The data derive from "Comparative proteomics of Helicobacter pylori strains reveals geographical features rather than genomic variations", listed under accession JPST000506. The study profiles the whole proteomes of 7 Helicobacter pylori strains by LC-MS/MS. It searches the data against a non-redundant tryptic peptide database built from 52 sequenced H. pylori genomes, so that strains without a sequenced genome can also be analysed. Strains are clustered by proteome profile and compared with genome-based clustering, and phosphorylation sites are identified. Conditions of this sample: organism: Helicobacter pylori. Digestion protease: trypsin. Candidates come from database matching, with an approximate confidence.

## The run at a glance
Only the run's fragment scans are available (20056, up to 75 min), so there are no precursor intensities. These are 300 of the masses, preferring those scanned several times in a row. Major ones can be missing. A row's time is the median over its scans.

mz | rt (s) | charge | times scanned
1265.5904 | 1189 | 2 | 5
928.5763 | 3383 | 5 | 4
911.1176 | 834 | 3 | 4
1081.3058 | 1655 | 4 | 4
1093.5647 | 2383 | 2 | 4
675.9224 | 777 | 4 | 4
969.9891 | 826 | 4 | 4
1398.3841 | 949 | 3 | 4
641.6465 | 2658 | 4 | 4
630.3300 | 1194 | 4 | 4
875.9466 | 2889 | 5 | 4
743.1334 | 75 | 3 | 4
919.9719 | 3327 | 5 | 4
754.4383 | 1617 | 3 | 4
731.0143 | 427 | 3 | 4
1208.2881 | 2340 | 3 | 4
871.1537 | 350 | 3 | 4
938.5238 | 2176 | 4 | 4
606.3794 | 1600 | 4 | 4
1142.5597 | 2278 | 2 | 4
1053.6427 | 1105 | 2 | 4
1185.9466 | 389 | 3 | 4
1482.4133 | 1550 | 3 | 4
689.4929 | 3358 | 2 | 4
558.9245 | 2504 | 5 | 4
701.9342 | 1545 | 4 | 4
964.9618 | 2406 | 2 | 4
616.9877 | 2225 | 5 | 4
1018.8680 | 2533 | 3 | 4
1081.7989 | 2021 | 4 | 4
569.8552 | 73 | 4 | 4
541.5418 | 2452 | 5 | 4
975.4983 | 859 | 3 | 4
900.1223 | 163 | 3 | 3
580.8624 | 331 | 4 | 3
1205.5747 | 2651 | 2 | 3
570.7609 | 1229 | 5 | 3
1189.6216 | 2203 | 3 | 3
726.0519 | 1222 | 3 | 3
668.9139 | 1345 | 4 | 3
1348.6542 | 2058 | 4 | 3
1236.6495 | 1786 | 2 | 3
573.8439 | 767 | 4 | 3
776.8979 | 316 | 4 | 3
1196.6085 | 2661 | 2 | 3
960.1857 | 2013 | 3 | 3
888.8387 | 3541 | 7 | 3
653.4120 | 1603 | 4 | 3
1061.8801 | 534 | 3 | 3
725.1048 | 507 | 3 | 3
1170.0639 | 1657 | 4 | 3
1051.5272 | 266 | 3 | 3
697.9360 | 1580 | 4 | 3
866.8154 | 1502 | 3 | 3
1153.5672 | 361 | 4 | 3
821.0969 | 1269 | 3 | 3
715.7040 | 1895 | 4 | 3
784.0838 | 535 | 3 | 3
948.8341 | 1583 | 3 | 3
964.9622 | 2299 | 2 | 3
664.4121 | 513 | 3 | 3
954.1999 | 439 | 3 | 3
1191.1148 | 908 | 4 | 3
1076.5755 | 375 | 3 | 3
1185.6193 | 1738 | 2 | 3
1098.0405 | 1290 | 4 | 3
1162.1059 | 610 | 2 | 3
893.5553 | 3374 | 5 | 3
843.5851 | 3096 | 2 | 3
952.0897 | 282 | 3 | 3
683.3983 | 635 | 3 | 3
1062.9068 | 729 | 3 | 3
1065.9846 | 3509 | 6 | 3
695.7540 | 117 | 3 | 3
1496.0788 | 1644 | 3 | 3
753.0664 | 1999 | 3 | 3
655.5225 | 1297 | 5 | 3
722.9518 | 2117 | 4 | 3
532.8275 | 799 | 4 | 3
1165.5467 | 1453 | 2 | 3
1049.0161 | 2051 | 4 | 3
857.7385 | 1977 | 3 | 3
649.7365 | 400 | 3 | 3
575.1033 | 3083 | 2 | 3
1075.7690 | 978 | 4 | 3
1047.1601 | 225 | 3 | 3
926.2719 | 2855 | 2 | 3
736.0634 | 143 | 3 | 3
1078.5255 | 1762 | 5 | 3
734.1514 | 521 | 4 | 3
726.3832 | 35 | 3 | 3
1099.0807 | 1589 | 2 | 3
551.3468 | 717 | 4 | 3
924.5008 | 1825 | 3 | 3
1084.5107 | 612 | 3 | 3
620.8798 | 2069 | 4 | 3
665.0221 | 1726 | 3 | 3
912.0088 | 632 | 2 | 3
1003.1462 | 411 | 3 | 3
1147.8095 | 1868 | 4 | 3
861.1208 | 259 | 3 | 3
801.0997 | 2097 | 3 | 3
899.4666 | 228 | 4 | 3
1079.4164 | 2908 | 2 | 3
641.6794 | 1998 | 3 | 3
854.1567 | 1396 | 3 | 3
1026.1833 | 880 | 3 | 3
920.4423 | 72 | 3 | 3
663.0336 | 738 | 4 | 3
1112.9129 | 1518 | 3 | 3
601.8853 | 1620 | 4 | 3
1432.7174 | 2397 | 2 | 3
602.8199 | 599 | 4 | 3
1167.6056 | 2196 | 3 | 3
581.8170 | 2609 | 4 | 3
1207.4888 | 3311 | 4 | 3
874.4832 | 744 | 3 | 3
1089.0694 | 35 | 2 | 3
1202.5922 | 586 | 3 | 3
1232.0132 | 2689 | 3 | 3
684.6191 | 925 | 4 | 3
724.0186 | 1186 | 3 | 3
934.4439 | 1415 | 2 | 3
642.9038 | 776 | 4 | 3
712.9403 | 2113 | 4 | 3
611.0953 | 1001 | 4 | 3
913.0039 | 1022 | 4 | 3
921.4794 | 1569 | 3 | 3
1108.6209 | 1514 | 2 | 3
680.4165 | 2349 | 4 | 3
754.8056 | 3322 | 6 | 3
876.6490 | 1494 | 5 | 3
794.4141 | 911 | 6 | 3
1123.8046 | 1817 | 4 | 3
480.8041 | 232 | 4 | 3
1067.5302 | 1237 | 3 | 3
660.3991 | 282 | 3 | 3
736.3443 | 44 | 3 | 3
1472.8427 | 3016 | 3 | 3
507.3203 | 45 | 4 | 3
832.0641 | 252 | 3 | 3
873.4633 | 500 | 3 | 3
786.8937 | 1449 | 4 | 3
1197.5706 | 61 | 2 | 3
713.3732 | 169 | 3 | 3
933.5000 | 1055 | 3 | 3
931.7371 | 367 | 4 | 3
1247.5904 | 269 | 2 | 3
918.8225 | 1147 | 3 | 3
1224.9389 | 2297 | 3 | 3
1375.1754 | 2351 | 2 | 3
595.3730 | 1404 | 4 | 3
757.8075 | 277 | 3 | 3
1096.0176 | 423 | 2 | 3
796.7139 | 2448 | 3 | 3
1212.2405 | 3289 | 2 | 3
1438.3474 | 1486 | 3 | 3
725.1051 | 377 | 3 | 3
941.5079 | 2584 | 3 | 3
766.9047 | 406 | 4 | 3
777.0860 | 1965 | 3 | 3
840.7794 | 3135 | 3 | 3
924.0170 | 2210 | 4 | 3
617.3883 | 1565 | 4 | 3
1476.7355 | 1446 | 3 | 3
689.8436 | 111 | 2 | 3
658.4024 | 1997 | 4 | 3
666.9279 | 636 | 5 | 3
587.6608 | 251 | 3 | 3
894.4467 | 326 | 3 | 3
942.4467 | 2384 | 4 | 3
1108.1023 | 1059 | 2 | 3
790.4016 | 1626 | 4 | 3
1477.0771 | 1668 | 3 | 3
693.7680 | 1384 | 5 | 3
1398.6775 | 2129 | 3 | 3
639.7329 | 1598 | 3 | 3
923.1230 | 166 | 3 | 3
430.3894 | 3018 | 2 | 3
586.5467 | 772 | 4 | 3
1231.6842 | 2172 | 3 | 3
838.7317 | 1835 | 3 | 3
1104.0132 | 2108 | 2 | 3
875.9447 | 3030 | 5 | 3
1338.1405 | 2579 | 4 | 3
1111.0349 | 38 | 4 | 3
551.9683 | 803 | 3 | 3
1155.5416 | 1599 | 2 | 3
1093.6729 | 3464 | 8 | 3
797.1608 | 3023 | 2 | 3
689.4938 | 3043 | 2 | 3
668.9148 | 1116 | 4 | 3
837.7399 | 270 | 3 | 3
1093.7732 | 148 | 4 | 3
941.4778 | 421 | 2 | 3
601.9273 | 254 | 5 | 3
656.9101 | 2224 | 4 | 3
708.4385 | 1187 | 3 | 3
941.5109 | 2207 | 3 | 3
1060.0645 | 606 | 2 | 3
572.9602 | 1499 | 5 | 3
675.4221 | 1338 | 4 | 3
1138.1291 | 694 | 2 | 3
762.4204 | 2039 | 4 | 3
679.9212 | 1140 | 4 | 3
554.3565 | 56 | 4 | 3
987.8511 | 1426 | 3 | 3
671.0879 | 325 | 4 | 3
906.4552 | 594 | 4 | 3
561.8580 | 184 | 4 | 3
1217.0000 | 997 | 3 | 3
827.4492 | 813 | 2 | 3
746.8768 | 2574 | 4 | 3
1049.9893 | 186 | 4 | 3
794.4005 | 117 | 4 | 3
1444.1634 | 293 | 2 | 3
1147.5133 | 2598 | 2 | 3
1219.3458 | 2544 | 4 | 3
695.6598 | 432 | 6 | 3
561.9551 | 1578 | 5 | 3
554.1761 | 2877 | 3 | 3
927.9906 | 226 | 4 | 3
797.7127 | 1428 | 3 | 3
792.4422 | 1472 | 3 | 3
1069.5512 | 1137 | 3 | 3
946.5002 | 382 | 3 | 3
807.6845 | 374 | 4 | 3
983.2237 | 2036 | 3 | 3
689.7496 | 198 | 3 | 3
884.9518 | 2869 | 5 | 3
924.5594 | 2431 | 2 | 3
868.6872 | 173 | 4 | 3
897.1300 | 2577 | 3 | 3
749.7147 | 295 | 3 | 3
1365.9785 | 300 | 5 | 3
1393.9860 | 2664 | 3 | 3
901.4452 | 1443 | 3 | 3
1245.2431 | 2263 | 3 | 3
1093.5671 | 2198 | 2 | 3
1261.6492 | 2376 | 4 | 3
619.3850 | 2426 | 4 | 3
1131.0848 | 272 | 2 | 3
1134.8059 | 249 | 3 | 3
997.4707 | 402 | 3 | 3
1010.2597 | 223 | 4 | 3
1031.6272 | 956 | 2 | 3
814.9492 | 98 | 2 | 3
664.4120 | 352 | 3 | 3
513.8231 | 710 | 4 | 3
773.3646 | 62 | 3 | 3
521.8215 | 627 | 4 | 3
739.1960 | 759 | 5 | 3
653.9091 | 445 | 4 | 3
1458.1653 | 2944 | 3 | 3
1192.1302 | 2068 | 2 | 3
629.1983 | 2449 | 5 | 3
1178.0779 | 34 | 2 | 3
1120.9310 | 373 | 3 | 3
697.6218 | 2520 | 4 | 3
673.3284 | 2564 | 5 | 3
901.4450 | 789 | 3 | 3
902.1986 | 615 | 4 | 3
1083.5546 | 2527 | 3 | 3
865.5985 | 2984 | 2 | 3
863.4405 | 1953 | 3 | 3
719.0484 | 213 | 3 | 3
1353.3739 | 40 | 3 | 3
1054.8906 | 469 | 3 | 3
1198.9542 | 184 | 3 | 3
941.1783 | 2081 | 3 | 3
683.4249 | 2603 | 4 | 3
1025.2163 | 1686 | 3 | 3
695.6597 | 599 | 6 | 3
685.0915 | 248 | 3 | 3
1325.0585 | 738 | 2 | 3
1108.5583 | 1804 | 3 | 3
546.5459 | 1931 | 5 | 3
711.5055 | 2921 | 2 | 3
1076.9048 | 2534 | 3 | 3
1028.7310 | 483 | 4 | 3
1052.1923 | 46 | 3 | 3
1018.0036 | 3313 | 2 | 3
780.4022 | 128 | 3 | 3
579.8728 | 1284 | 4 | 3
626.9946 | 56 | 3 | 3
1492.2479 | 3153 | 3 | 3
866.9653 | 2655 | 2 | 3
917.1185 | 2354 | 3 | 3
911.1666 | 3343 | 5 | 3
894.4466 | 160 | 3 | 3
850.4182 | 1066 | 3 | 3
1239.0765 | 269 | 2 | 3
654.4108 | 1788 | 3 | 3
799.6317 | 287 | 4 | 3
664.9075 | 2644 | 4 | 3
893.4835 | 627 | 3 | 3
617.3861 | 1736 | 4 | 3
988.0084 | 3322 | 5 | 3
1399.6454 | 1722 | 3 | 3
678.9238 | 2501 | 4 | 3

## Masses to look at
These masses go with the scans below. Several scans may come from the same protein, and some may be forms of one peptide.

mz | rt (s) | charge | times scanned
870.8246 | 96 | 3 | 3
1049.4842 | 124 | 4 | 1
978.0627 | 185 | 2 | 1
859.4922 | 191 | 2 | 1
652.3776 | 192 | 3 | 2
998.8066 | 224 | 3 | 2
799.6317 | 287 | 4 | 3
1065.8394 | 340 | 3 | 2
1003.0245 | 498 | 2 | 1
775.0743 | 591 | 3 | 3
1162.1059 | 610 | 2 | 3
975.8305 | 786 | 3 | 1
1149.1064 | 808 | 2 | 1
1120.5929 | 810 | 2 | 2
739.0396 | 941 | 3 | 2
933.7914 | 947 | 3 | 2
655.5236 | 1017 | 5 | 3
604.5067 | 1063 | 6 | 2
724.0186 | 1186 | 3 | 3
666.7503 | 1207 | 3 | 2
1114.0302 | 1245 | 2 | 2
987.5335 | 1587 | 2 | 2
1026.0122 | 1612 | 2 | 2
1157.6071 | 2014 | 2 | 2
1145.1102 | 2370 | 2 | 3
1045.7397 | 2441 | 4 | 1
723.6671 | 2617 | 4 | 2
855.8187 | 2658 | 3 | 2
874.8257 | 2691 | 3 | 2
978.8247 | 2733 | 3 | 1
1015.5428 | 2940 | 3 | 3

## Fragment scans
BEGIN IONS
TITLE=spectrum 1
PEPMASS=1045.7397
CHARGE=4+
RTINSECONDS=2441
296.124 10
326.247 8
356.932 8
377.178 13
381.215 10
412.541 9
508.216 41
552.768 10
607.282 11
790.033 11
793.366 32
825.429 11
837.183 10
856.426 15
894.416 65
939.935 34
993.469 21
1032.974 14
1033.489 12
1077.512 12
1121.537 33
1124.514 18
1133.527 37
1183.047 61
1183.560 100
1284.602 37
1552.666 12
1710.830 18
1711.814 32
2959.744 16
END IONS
Peaks accounted for:
ion	m/z
y3	377.178
y4	508.216
y5	607.282
y6	793.366
y7	894.416
y8	993.469
y9	1121.537
y10	1284.602
y14	1710.830
b7	825.429
y9-NH3++	552.768
y14 13C	1711.814
Hits:
* RDPQTNLPNHDM[Oxidation]VWDFWSNVPESLYQVTWVMSDR selected as M+1	more likely than not
From: Catalase (katA, P77872), if the peptide is right

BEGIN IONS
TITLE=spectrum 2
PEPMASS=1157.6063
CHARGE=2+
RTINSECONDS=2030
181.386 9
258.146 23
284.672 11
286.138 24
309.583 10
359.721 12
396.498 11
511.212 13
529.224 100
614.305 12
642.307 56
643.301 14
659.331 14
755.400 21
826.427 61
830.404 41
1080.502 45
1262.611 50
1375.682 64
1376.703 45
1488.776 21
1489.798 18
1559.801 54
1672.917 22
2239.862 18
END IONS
Peaks accounted for:
ion	m/z
y11	1262.611
y12	1375.682
y13	1488.776
y14	1559.801
y15	1672.917
b2	286.138
b4	529.224
b5	642.307
b6	755.400
b7	826.427
b4-H2O	511.212
a2	258.146
a5	614.305
b5 13C	643.301
y12 13C	1376.703
y13 13C	1489.798
Hits:
* [Carbamidomethyl]-DLQDIIAILGLDELSEEDKK	less likely
* D[Carbamidomethyl]LQDIIAILGLDELSEEDKK	less likely
Same sequence; the site is what is uncertain.
From: ATP synthase subunit beta (atpD, P55988), if the peptide is right

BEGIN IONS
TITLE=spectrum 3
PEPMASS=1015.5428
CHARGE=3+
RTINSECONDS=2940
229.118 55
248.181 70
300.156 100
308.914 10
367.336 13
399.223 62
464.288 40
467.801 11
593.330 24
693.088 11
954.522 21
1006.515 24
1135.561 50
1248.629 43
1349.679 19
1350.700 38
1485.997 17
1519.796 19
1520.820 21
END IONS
Peaks accounted for:
ion	m/z
y4	464.288
y5	593.330
y9	1006.515
y10	1135.561
y11	1248.629
y12	1349.679
y14	1519.796
b2	229.118
b3	300.156
b4	399.223
b10	954.522
y14 13C	1520.820
Hits:
* DIAVLTGGQVISEELGLTLENAEVEFLGK	highly likely
From: a variant or close relative of Chaperonin GroEL (groEL, P42383)

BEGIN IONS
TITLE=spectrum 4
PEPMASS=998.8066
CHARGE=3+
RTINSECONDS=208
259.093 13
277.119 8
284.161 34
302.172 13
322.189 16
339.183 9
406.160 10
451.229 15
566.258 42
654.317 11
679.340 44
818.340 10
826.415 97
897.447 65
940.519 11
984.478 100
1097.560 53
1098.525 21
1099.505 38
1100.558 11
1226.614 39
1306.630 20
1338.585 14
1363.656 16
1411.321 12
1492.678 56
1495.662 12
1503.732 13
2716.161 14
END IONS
Peaks accounted for:
ion	m/z
y2	322.189
y3	451.229
y4	566.258
y5	679.340
y6	826.415
y7	897.447
y8	984.478
y9	1097.560
y10	1226.614
b3	302.172
b12	1306.630
b13	1363.656
b14	1492.678
b3-H2O	284.161
int EE	259.093
int EF	277.119
int EFE	406.160
Hits:
* STIIVGHPEENEGEFEELSAFLDEFR	almost certain
From: Ribosomal protein uS12 methylthiotransferase RimO (rimO, A0A4Y4WVT5)

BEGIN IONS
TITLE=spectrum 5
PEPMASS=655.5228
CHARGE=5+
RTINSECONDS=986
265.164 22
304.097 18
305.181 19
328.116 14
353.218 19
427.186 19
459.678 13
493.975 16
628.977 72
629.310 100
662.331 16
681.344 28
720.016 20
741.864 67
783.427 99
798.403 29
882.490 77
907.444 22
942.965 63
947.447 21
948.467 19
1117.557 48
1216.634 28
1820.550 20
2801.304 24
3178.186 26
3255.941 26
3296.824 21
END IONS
Peaks accounted for: none made
Hits: no reliable match

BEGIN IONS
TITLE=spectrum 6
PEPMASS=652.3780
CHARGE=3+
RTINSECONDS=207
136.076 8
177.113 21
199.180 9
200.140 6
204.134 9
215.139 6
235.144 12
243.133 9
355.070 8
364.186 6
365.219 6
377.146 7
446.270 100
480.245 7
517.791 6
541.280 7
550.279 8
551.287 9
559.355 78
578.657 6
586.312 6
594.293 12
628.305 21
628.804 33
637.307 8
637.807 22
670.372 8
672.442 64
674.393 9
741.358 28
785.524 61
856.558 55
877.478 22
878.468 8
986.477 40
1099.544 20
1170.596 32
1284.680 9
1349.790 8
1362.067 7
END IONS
Peaks accounted for:
ion	m/z
y4	446.270
y5	559.355
y6	672.442
y7	785.524
y8	856.558
b2	200.140
b6	670.372
b9	986.477
b10	1099.544
b10++	550.279
b11	1170.596
b10-H2O++	541.280
int TL	215.139
int LE	243.133
Hits:
* AKLEDLSDNIAILIGTLR	highly likely
From: a variant or close relative of Apolipoprotein N-acyltransferase (HG562_00840, A0AAE7P6R7)

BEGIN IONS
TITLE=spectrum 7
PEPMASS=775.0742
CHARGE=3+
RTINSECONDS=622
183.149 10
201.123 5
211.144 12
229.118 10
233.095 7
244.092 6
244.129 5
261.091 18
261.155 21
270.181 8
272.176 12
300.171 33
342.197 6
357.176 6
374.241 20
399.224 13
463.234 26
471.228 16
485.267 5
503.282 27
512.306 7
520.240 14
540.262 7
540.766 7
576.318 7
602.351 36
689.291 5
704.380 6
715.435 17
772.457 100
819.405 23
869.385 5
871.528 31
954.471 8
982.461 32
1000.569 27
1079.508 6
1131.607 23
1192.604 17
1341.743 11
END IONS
Peaks accounted for:
ion	m/z
y2	261.155
y3	374.241
y4	503.282
y5	602.351
y6	715.435
y7	772.457
y8	871.528
y9	1000.569
y10	1131.607
y12	1341.743
b2	300.171
b3	463.234
b4	576.318
b5	704.380
b6	819.405
b7	982.461
b9	1192.604
y2-NH3	244.129
y4-H2O	485.267
a2	272.176
a7	954.471
int PL-CO	183.149
int EV-CO	201.123
int PL	211.144
int EV	229.118
int ME-CO	233.095
int QD	244.092
int ME	261.091
int VGI	270.181
int IVE	342.197
int LQD	357.176
int EVGI	399.224
int PLME	471.228
int YLQD	520.240
Hits:
* IWYLQDYPLMEVGIVELNK	almost certain
From: Catalase (katA, P77872)

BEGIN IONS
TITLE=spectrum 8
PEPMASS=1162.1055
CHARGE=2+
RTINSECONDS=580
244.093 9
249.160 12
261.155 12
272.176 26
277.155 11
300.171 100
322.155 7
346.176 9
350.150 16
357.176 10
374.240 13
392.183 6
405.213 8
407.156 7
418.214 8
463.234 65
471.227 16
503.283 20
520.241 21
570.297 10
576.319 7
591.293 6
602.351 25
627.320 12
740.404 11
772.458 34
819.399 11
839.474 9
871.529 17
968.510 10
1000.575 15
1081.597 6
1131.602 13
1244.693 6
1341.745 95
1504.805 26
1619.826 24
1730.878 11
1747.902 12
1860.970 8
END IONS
Same neutral mass as scan 7, in a different charge state. Shared peaks include scan 7's y3, y4, y5, y7, y8, y9, y10 and y12.
Peaks accounted for:
ion	m/z
y2	261.155
y3	374.240
y4	503.283
y5	602.351
y7	772.458
y8	871.529
y9	1000.575
y10	1131.602
y11	1244.693
y12	1341.745
y13	1504.805
y14	1619.826
y15	1747.902
y16	1860.970
b2	300.171
b3	463.234
b4	576.319
b6	819.399
y15-NH3	1730.878
a2	272.176
int QD	244.093
int YL-CO	249.160
int YL	277.155
int WY-CO	322.155
int WY	350.150
int LQD	357.176
int YLQ	405.213
int QDY	407.156
int PLME	471.227
int YLQD	520.241
int PLMEV	570.297
int WYLQ	591.293
int PLMEVG	627.320
Hits:
* IWYLQDYPLMEVGIVELNK	almost certain
From: Catalase (katA, P77872)

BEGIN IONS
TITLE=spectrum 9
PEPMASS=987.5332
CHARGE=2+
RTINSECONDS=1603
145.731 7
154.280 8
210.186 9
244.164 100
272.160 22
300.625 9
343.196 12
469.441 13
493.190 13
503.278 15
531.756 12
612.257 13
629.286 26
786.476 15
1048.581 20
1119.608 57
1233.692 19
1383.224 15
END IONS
Peaks accounted for:
ion	m/z
y4	503.278
y7	786.476
y9	1048.581
y10	1119.608
b2	272.160
b3	343.196
b6	629.286
b6-NH3	612.257
a2	244.164
Hits:
* [Carbamidomethyl]-TIADNGLLAFDALVENLK	less likely
From: Nickel-dependent hydrogenase large subunit (F7218_07490, A0A7K1P1Y1), if the peptide is right

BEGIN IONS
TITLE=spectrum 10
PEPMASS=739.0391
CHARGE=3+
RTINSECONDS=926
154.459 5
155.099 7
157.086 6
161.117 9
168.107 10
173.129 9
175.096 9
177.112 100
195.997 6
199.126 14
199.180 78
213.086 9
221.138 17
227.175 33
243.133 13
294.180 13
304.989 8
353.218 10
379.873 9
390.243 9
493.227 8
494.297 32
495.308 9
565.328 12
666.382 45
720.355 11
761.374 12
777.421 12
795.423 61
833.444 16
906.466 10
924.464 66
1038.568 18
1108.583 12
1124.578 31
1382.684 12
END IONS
Peaks accounted for:
ion	m/z
y2	294.180
y4	494.297
y5	565.328
y6	666.382
y7	795.423
y8	924.464
y10	1124.578
y12	1382.684
b2	227.175
b3	390.243
b6	720.355
b7	833.444
y7-H2O	777.421
y8-H2O	906.466
a2	199.180
int LE	243.133
int IYTD	493.227
y4 13C	495.308
Hits:
* LIYTDNLEESLEETASLFK	almost certain
From: DNA polymerase III subunit delta (HG562_06030, A0AAE7P5U6)

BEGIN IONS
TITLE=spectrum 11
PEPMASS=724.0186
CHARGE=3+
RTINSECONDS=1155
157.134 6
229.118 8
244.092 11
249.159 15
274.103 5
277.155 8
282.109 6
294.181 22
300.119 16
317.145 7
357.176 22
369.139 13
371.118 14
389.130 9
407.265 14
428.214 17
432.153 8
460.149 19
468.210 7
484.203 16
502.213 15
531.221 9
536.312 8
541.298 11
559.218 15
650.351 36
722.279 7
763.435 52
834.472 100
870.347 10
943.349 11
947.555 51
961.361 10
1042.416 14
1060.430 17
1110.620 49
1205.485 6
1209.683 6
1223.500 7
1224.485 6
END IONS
Peaks accounted for:
ion	m/z
y2	294.181
y3	407.265
y4	536.312
y5	650.351
y6	763.435
y7	834.472
y8	947.555
y9	1110.620
y10	1209.683
b2	229.118
b5	502.213
b9	961.361
b10	1060.430
y2-NH3	277.155
b5-H2O	484.203
b9-H2O	943.349
b10-H2O	1042.416
b11-H2O	1205.485
int NE	244.092
int DGT	274.103
int PSD-H2O	282.109
int PSD	300.119
int INE	357.176
int DDGT	389.130
int AINE	428.214
int PSDC[Carbamidomethyl]	460.149
int PSDC[Carbamidomethyl]V	559.218
int PSDC[Carbamidomethyl]VY	722.279
Hits:
* IDDGTPSDC[Carbamidomethyl]VYLAINELFK	almost certain
From: 5'-nucleotidase SurE (surE, A0AB37UYU7)

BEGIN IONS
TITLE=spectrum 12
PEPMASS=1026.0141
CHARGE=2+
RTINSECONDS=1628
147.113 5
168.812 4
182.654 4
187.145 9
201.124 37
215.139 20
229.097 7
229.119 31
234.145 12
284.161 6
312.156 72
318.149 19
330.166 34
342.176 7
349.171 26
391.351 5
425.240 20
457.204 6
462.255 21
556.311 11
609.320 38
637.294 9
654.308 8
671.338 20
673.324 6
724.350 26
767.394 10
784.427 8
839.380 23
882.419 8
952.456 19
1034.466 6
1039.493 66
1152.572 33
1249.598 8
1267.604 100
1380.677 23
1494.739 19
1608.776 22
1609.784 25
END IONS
Peaks accounted for:
ion	m/z
y1	147.113
y2	234.145
y3	349.171
y4	462.255
y5	609.320
y6	724.350
y7	839.380
y8	952.456
y9	1039.493
y10	1152.572
y11	1267.604
y12	1380.677
y13	1494.739
y14	1608.776
b2	229.119
b3	330.166
b6	671.338
b7	784.427
y11-H2O	1249.598
b3-H2O	312.156
b4-H2O	425.240
b6-NH3	654.308
b7-NH3	767.394
b8-NH3	882.419
a2	201.124
int IT-CO	187.145
int IT	215.139
int NN	229.097
int LNN	342.176
int NNID	457.204
y14 13C	1609.784
Hits:
* DITLNNIDLSIDDFLDSK	almost certain
From: DUF3971 domain-containing protein (F7218_05790, A0A7K1P0Y6)

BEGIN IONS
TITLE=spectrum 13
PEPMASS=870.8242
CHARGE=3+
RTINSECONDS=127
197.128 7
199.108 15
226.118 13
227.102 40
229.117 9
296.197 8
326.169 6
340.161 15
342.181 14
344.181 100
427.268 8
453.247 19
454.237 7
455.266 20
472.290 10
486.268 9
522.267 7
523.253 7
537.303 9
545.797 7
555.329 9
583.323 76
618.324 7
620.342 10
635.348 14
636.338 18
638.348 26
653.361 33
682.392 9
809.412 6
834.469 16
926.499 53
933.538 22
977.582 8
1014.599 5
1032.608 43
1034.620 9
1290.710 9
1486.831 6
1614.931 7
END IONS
Peaks accounted for: none made
Hits: none found

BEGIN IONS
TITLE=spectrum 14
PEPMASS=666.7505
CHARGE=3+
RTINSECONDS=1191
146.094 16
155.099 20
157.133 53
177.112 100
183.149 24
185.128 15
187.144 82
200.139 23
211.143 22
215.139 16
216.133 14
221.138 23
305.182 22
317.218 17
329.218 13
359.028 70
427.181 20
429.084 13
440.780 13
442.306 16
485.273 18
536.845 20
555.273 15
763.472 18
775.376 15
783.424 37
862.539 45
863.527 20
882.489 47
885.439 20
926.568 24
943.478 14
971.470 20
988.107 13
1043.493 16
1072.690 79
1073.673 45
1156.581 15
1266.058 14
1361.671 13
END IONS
Peaks accounted for:
ion	m/z
y3	317.218
y7	763.472
y8	862.539
y10++	536.845
b2	185.128
b5	485.273
b9	926.568
a2	157.133
int LSK	329.218
int LSKI	442.306
Hits:
* ALSNVLSKIPIVGYLILGK	highly likely
From: DUF3971 domain-containing protein (F7218_05790, A0A7K1P0Y6)

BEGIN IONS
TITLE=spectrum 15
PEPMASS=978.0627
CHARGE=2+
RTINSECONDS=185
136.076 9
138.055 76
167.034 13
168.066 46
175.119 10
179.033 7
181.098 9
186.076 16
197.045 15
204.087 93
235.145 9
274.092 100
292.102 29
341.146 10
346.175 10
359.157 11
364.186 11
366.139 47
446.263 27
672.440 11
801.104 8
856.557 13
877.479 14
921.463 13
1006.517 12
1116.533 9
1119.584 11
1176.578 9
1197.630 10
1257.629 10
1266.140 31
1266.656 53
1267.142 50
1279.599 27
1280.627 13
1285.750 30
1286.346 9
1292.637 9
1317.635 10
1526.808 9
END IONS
Same neutral mass as scan 6, in a different charge state and at about the same time. Recurring here: scan 6's y4, y6 and y8.
Peaks accounted for:
ion	m/z
y1	175.119
y4	446.263
y6	672.440
y8	856.557
y12	1285.750
b12-NH3	1266.656
Hits:
* AKLEDLSDNIAILIGTLR	highly likely
From: a variant or close relative of Apolipoprotein N-acyltransferase (HG562_00840, A0AAE7P6R7)

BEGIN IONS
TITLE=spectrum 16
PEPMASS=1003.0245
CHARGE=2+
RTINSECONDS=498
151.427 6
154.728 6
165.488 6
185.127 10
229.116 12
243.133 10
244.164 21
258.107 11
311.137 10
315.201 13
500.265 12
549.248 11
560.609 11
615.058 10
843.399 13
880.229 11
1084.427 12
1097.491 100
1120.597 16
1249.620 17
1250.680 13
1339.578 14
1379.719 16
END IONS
Peaks accounted for:
ion	m/z
y2	244.164
y3	315.201
y10	1120.597
y11	1249.620
b2	185.127
Hits:
* ALEQALEEMAEIYVVAPK selected as M+1	highly likely
* ALEQALENM[Oxidation]AEIYVVAPK	less likely
Another sequence also explains some of the peaks.
From: 5'-nucleotidase SurE (surE, A0AB37UYU7)

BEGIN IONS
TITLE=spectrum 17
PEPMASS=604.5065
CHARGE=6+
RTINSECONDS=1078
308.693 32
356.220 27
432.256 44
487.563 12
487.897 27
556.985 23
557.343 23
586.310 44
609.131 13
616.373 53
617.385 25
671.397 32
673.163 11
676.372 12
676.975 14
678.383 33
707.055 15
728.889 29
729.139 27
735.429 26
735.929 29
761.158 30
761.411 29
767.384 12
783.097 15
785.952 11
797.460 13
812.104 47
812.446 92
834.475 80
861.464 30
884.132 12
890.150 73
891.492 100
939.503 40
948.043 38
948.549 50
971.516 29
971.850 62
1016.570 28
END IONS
Peaks accounted for:
ion	m/z
y3	432.256
y5	616.373
y5++	308.693
y9++	557.343
y11++	671.397
y12++	735.429
y13++	785.952
y14++	834.475
y15++	891.492
y16++	948.043
y17++	1016.570
y18+++	707.055
y20+++	783.097
y21+++	812.104
y23+++	890.150
y25+++	971.516
b3	356.220
y5 13C	617.385
y12++ 13C	735.929
y21+++ 13C	812.446
y16++ 13C	948.549
y25+++ 13C	971.850
Hits:
* LLELLKPFSFSDLSHLNPTQLDRLLDALKER	almost certain
From: Glutamate--tRNA ligase (gltX, A0AAE7TSF7)

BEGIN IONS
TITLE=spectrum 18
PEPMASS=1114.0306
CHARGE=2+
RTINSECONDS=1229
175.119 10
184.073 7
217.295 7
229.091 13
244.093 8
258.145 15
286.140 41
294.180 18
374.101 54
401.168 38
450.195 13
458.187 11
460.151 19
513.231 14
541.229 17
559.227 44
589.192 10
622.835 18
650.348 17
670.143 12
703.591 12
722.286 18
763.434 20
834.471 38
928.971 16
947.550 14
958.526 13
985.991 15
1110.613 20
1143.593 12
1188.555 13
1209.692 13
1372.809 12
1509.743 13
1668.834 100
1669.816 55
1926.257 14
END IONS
Relative to scan 11, this peptide measures about 57.01 Da heavier. Shared peaks include that scan's y2, y5, y6, y7, y8, y9 and y10. Shifted by that mass: scan 11's b5 to 559.227.
Peaks accounted for:
ion	m/z
y2	294.180
y5	650.348
y6	763.434
y7	834.471
y8	947.550
y9	1110.613
y10	1209.692
y14	1668.834
b2	286.140
b3	401.168
b4	458.187
b5	559.227
b5-H2O	541.229
a2	258.145
int NE	244.093
int PSDC[Carbamidomethyl]	460.151
int PSDC[Carbamidomethyl]VY	722.286
y14 13C	1669.816
Hits:
* [Carbamidomethyl]-IDDGTPSDC[Carbamidomethyl]VYLAINELFK	more likely than not
From: 5'-nucleotidase SurE (surE, A0AB37UYU7), if the peptide is right

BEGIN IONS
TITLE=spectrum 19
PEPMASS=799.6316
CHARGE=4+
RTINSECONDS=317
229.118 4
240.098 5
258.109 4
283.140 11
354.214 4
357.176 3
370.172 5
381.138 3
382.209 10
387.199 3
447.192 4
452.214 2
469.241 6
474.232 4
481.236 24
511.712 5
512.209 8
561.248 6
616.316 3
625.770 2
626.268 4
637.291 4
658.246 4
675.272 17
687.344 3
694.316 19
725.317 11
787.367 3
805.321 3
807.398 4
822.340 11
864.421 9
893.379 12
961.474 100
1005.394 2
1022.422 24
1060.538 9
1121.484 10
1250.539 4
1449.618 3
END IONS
Peaks accounted for:
ion	m/z
y3	387.199
y4	474.232
y5	637.291
y6	694.316
y7	807.398
y8	864.421
y9	961.474
y9++	481.236
y10	1060.538
b4	512.209
b5	675.272
b6	822.340
b7	893.379
b8	1022.422
b9	1121.484
b10	1250.539
b12	1449.618
b3-NH3	381.138
b5-NH3	658.246
b6-NH3	805.321
b8-NH3	1005.394
a3	370.172
int EV	229.118
int EQ-H2O	240.098
int EQ	258.109
int PAN	283.140
int VEQ	357.176
int PANV	382.209
Hits:
* [Carbamidomethyl]-NPENYFAEVEQAAFSPANVVPGIGYSPDR	about even
* NPE[Carbamidomethyl]NYFAEVEQAAFSPANVVPGIGYSPDR	less likely
Same sequence; the site is what is uncertain.
From: Catalase (katA, P77872), if the peptide is right

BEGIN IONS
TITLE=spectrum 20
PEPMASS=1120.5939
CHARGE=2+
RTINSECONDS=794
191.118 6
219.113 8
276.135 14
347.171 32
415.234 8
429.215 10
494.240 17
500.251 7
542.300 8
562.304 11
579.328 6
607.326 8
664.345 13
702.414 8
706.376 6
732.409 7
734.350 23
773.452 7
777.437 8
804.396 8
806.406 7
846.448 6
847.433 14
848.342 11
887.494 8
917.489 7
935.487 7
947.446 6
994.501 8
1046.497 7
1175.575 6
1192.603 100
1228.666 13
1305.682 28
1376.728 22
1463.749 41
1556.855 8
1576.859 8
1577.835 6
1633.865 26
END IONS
Peaks accounted for:
ion	m/z
y6	734.350
y7	847.433
y8	994.501
y10	1192.603
y11	1305.682
y12	1376.728
y13	1463.749
y15	1633.865
b2	219.113
b3	347.171
b4	494.240
b5	607.326
b6	664.345
b7	777.437
y10-NH3	1175.575
b8-H2O	846.448
b9-H2O	917.489
b12-H2O	1228.666
a2	191.118
a5	579.328
int FQ	276.135
Hits:
* AFQFLGLSALPTFIC[Carbamidomethyl]NDVVK	almost certain
From: NAD(P)H-dependent oxidoreductase (F7218_07480, A0A5M8VN75)

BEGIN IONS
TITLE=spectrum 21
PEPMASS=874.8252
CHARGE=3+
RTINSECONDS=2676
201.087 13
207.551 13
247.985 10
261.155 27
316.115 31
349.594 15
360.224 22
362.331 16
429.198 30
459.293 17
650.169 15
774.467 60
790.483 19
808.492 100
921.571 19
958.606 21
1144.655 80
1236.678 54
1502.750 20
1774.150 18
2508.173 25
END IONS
Peaks accounted for:
ion	m/z
y2	261.155
y3	360.224
y4	459.293
y7	774.467
y9	958.606
y11	1144.655
b7	808.492
b8	921.571
b11	1236.678
b7-H2O	790.483
int AE	201.087
int AED	316.115
int IAED	429.198
Hits:
* EGK[Carbamidomethyl]PLLIIAEDIEGEALTTLVVNK	less likely
* [Carbamidomethyl]-EGKPLLIIAEDIEGEALTTLVVNK	less likely
* E[Carbamidomethyl]GKPLLIIAEDIEGEALTTLVVNK	less likely
Same sequence; the site is what is uncertain.
From: Chaperonin GroEL (groEL, P42383), if the peptide is right

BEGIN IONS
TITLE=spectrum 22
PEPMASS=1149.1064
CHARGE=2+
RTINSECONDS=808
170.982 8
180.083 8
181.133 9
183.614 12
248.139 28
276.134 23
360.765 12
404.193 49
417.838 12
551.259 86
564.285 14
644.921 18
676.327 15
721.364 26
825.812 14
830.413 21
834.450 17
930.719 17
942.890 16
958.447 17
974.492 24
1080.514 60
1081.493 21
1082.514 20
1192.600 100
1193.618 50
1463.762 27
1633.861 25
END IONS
Peaks accounted for:
ion	m/z
y10	1192.600
y13	1463.762
y15	1633.861
b2	276.134
b3	404.193
b4	551.259
b6	721.364
b7	834.450
y7-NH3	830.413
a2	248.139
y10 13C	1193.618
Hits:
* [Carbamidomethyl]-AFQFLGLSALPTFIC[Carbamidomethyl]NDVVK	about even
From: NAD(P)H-dependent oxidoreductase (F7218_07480, A0A5M8VN75), if the peptide is right

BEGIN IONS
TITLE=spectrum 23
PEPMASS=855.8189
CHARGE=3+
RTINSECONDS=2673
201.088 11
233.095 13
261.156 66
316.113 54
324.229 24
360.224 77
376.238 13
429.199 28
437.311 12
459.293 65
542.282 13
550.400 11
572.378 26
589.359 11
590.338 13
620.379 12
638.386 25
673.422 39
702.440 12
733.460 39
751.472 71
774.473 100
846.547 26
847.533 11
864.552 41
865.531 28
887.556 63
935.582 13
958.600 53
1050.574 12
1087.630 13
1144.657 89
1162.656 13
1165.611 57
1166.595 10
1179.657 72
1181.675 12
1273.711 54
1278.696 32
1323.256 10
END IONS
Peaks accounted for:
ion	m/z
y2	261.156
y3	360.224
y4	459.293
y5	572.378
y6	673.422
y7	774.473
y8	887.556
y9	958.600
y10	1087.630
y11	1144.657
y12	1273.711
b6	638.386
b7	751.472
b7++	376.238
b8	864.552
b9	935.582
b11	1179.657
b11++	590.338
y22-NH3++	1181.675
b6-H2O	620.379
b7-H2O	733.460
b8-H2O	846.547
b8-NH3	847.533
int AE	201.088
int AED	316.113
int PLL	324.229
int IAED	429.199
int PLLI	437.311
int PLLII	550.400
Hits:
* EGKPLLIIAEDIEGEALTTLVVNK	almost certain
From: Chaperonin GroEL (groEL, P42383)

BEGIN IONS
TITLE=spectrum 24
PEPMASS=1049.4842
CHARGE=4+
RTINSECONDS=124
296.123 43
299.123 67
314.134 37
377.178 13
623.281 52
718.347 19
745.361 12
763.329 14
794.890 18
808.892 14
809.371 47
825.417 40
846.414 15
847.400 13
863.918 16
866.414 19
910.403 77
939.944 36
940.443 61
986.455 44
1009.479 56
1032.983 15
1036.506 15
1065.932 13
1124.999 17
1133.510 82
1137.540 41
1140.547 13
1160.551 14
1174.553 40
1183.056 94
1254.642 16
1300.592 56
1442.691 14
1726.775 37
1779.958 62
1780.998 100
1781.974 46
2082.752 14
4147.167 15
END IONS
Peaks accounted for:
ion	m/z
y3	377.178
y5	623.281
y6	809.371
y7	910.403
y8	1009.479
y9	1137.540
y10	1300.592
y14	1726.775
y14++	863.918
b7	825.417
b9	1036.506
b12++	718.347
y6-CH4SO	745.361
y7-CH4SO	846.414
int PES-H2O	296.123
int PES	314.134
Hits:
* RDPQTNLPNHDM[Oxidation]VWDFWSNVPESLYQVTWVM[Oxidation]SDR	highly likely
From: Catalase (katA, P77872)

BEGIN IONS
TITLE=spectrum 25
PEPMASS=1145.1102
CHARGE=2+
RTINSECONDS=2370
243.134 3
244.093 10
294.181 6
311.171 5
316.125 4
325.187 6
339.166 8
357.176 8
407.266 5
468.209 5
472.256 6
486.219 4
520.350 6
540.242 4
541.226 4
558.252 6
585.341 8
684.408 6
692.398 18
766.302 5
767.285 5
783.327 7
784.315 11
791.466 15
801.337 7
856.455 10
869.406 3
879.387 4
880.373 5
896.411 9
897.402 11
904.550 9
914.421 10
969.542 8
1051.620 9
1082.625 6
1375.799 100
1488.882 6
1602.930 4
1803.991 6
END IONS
Peaks accounted for:
ion	m/z
y2	294.181
y3	407.266
y4	520.350
y6	692.398
y7	791.466
y8	904.550
y9	1051.620
y12	1375.799
y13	1488.882
y14	1602.930
y16	1803.991
b2	244.093
b3	357.176
b4	486.219
b7	801.337
b8	914.421
b3-H2O	339.166
b4-H2O	468.209
b7-H2O	783.327
b7-NH3	784.315
b8-H2O	896.411
b8-NH3	897.402
int LE	243.134
int SNN	316.125
int NIP	325.187
int PNLF	472.256
int PNLFI	585.341
int PNLFIV	684.408
Hits:
* ENLESNNIPNLFIVGDILFK	almost certain
From: Pyridine nucleotide-disulfide oxidoreductase (B0X41_06280, A0AB36KC76)

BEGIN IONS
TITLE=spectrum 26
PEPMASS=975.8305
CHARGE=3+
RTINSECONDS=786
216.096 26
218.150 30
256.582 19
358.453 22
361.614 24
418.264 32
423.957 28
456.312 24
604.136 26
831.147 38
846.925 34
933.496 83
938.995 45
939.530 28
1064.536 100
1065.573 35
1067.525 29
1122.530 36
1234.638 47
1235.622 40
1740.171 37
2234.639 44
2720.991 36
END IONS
Peaks accounted for:
ion	m/z
y2	218.150
y4	418.264
y9	933.496
y10	1064.536
y23++	1234.638
b10	1122.530
b11	1235.622
Hits:
* KLDTLSYN[Deamidated]DALIGDIEVMDDTAISLAK	more likely than not
From: Uridylate kinase (pyrH, P56106), if the peptide is right

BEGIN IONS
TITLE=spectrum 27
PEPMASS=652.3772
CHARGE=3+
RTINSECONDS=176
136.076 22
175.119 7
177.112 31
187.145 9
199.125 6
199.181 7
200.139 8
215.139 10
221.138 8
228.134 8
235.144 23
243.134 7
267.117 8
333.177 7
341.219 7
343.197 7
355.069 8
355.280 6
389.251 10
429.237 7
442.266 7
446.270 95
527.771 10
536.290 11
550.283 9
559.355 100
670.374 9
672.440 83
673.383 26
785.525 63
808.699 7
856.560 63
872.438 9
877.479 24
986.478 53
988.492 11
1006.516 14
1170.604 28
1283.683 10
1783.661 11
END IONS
Same neutral mass as scan 15, in a different charge state and at about the same time. Shared peaks include scan 15's y1, y4, y6 and y8.
Peaks accounted for:
ion	m/z
y1	175.119
y3	389.251
y4	446.270
y5	559.355
y6	672.440
y7	785.525
y8	856.560
b2	200.139
b4	442.266
b6	670.374
b8	872.438
b9	986.478
b10++	550.283
b11	1170.604
b12	1283.683
int TL-CO	187.145
int TL	215.139
int NI	228.134
int LE	243.134
Hits:
* AKLEDLSDNIAILIGTLR	almost certain
From: a variant or close relative of Apolipoprotein N-acyltransferase (HG562_00840, A0AAE7P6R7)

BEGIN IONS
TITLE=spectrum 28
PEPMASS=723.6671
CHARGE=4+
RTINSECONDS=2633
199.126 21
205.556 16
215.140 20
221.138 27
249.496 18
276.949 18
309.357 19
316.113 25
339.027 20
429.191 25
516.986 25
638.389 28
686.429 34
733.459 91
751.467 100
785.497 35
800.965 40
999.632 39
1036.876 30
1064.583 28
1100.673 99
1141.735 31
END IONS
Peaks accounted for:
ion	m/z
y5	686.429
y6	785.497
y8	999.632
y9	1100.673
b6	638.389
b7	751.467
b7-H2O	733.459
int LT	215.140
int AED	316.113
int IAED	429.191
Hits:
* EGKPLLIIAEDIEGEALTTLVVNK[Carbamidomethyl]LR	less likely
From: Chaperonin GroEL (groEL, P42383), if the peptide is right

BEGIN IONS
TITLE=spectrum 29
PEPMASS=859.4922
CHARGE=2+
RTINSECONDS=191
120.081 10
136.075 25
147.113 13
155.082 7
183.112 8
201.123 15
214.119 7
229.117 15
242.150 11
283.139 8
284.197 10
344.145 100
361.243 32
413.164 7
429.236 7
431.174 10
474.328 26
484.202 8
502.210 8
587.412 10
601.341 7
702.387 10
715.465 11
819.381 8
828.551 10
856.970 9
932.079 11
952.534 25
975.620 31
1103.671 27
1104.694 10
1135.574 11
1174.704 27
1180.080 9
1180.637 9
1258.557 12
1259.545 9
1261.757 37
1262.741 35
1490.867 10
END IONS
Peaks accounted for:
ion	m/z
y1	147.113
y3	361.243
y4	474.328
y5	587.412
y6	715.465
y7	828.551
y8	975.620
y9	1103.671
y10	1174.704
y11	1261.757
b2	229.117
b3	344.145
a2	201.123
int LQ	242.150
int DDLS	431.174
imm. F	120.081
y11 13C	1262.741
Hits:
* IDDLSAQFLQIITLK	almost certain
From: Transcription-repair-coupling factor (mfd, O26066)

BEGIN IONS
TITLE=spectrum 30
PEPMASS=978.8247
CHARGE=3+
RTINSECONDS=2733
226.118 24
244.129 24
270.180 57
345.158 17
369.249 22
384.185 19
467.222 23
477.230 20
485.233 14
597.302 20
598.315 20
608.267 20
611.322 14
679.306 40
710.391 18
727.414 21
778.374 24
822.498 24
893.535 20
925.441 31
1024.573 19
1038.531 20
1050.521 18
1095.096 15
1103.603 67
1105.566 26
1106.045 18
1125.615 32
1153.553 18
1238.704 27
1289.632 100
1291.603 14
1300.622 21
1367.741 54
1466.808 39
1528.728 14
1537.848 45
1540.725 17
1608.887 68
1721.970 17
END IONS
Peaks accounted for:
ion	m/z
y5	477.230
y6	608.267
y7	679.306
y8	778.374
y9	925.441
y10	1038.531
y11	1153.553
y12	1300.622
y14	1528.728
y24++	1289.632
y2-H2O	244.129
Hits:
* IDKPAAEPDRVVDEVFDLFVAMGASDK	highly likely
From: Large ribosomal subunit assembly factor BipA (bipA, O25225)

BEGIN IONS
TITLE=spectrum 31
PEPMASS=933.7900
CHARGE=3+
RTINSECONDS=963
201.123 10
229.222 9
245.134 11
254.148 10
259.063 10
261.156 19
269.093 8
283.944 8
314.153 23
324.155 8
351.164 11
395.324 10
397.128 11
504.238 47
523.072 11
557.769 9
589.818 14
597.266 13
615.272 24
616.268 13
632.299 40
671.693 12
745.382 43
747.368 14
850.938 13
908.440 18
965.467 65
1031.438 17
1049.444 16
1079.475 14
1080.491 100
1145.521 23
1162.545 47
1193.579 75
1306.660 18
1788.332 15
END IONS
Peaks accounted for:
ion	m/z
y2	261.156
y4	504.238
y5	632.299
y6	745.382
y7	908.440
y8	965.467
y9	1080.491
y10	1193.579
y11	1306.660
b9	1049.444
b10	1162.545
y5-NH3	615.272
b9-H2O	1031.438
b10-NH3	1145.521
int LS	201.123
int LM	245.134
y5-NH3 13C	616.268
Hits:
* FSQNELNDTLMLSLLDGYIQNENK	highly likely
From: a variant or close relative of DNA repair protein RecN (recN, O25943)

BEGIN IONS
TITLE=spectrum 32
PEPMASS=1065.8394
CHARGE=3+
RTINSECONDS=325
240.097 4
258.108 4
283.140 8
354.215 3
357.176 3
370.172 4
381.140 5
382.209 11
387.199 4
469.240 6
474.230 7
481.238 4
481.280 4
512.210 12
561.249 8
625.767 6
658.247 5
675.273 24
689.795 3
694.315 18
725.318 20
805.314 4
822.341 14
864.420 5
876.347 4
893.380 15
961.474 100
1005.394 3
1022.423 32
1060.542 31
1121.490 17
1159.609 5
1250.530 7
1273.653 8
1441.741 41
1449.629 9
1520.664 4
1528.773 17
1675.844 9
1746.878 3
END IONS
Peaks accounted for:
ion	m/z
y3	387.199
y4	474.230
y6	694.315
y8	864.420
y9	961.474
y9++	481.238
y10	1060.542
y11	1159.609
y12	1273.653
y14	1441.741
y15	1528.773
y16	1675.844
y17	1746.878
b4	512.210
b5	675.273
b6	822.341
b7	893.380
b8	1022.423
b9	1121.490
b10	1250.530
b12	1449.629
b13	1520.664
b3-NH3	381.140
b5-NH3	658.247
b6-NH3	805.314
b7-NH3	876.347
b8-NH3	1005.394
a3	370.172
int EQ-H2O	240.097
int EQ	258.108
int PAN	283.140
int VEQ	357.176
int PANV	382.209
int PANVV	481.280
Hits:
* [Carbamidomethyl]-NPENYFAEVEQAAFSPANVVPGIGYSPDR	about even
* NPE[Carbamidomethyl]NYFAEVEQAAFSPANVVPGIGYSPDR	less likely
Same sequence; the site is what is uncertain.
From: Catalase (katA, P77872), if the peptide is right

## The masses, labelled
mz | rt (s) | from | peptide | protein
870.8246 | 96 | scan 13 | unknown | -
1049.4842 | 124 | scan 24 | RDPQTNLPNHDM[Oxidation]VWDFWSNVPESLYQVTWVM[Oxidation]SDR | katA
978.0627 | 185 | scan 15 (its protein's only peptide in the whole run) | AKLEDLSDNIAILIGTLR | a variant or close relative of Apolipoprotein N-acyltransferase (A0AAE7P6R7) (rests on one peptide)
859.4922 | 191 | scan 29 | IDDLSAQFLQIITLK | mfd
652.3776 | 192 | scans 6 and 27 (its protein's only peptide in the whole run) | AKLEDLSDNIAILIGTLR | a variant or close relative of Apolipoprotein N-acyltransferase (A0AAE7P6R7) (rests on one peptide)
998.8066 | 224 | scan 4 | STIIVGHPEENEGEFEELSAFLDEFR | rimO
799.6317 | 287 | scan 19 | [Carbamidomethyl]-NPENYFAEVEQAAFSPANVVPGIGYSPDR (uncertain) | katA, if the peptide is right
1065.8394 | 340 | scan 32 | [Carbamidomethyl]-NPENYFAEVEQAAFSPANVVPGIGYSPDR (only a guess) | katA, if the peptide is right
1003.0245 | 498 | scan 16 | ALEQALEEMAEIYVVAPK selected as M+1 | surE
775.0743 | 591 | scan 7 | IWYLQDYPLMEVGIVELNK | katA
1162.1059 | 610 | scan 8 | IWYLQDYPLMEVGIVELNK | katA
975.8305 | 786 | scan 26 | KLDTLSYN[Deamidated]DALIGDIEVMDDTAISLAK (uncertain) | pyrH, if the peptide is right
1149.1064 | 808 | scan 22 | [Carbamidomethyl]-AFQFLGLSALPTFIC[Carbamidomethyl]NDVVK (only a guess) | NAD(P)H-dependent oxidoreductase (A0A5M8VN75), if the peptide is right
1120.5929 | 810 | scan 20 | AFQFLGLSALPTFIC[Carbamidomethyl]NDVVK | NAD(P)H-dependent oxidoreductase (A0A5M8VN75)
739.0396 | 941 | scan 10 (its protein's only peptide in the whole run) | LIYTDNLEESLEETASLFK | DNA polymerase III subunit delta (A0AAE7P5U6) (rests on one peptide)
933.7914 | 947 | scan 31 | FSQNELNDTLMLSLLDGYIQNENK | a variant or close relative of recN
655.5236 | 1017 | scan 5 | unknown | -
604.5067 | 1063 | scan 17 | LLELLKPFSFSDLSHLNPTQLDRLLDALKER | gltX
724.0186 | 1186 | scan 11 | IDDGTPSDC[Carbamidomethyl]VYLAINELFK | surE
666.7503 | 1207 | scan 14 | ALSNVLSKIPIVGYLILGK | DUF3971 domain-containing protein (A0A7K1P0Y6)
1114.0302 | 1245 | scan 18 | [Carbamidomethyl]-IDDGTPSDC[Carbamidomethyl]VYLAINELFK (uncertain) | surE, if the peptide is right
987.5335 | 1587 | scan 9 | [Carbamidomethyl]-TIADNGLLAFDALVENLK (only a guess) | Nickel-dependent hydrogenase large subunit (A0A7K1P1Y1), if the peptide is right
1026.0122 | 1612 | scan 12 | DITLNNIDLSIDDFLDSK | DUF3971 domain-containing protein (A0A7K1P0Y6)
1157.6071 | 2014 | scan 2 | [Carbamidomethyl]-DLQDIIAILGLDELSEEDKK (only a guess) | atpD, if the peptide is right
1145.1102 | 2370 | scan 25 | ENLESNNIPNLFIVGDILFK | Pyridine nucleotide-disulfide oxidoreductase (A0AB36KC76)
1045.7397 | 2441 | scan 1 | RDPQTNLPNHDM[Oxidation]VWDFWSNVPESLYQVTWVMSDR selected as M+1 (uncertain) | katA, if the peptide is right
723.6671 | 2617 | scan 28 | EGKPLLIIAEDIEGEALTTLVVNK[Carbamidomethyl]LR (only a guess) | groEL, if the peptide is right
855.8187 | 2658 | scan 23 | EGKPLLIIAEDIEGEALTTLVVNK | groEL
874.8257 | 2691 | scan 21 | EGK[Carbamidomethyl]PLLIIAEDIEGEALTTLVVNK (only a guess) | groEL, if the peptide is right
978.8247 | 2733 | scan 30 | IDKPAAEPDRVVDEVFDLFVAMGASDK | bipA
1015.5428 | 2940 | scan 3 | DIAVLTGGQVISEELGLTLENAEVEFLGK | a variant or close relative of groEL

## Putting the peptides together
- Scans 3 and 23: 2 peptides of Chaperonin GroEL (groEL, P42383) or of its close relatives. Scans 21 and 28 may belong here too.
- Scans 7, 8 and 24: 2 peptides of Catalase (katA, P77872). These scans cover residues 151-184 and 283-301 of its 505 residues. Scans 1, 19 and 32 may belong here too.
- Scans 11 and 16: 2 peptides of 5'-nucleotidase SurE (surE, A0AB37UYU7). These scans cover residues 19-36 and 67-85 of its 267 residues. Scan 18 may belong here too.
- Scans 12 and 14: 2 peptides of DUF3971 domain-containing protein (F7218_05790, A0A7K1P0Y6). These scans cover residues 655-672 and 901-919 of its 977 residues.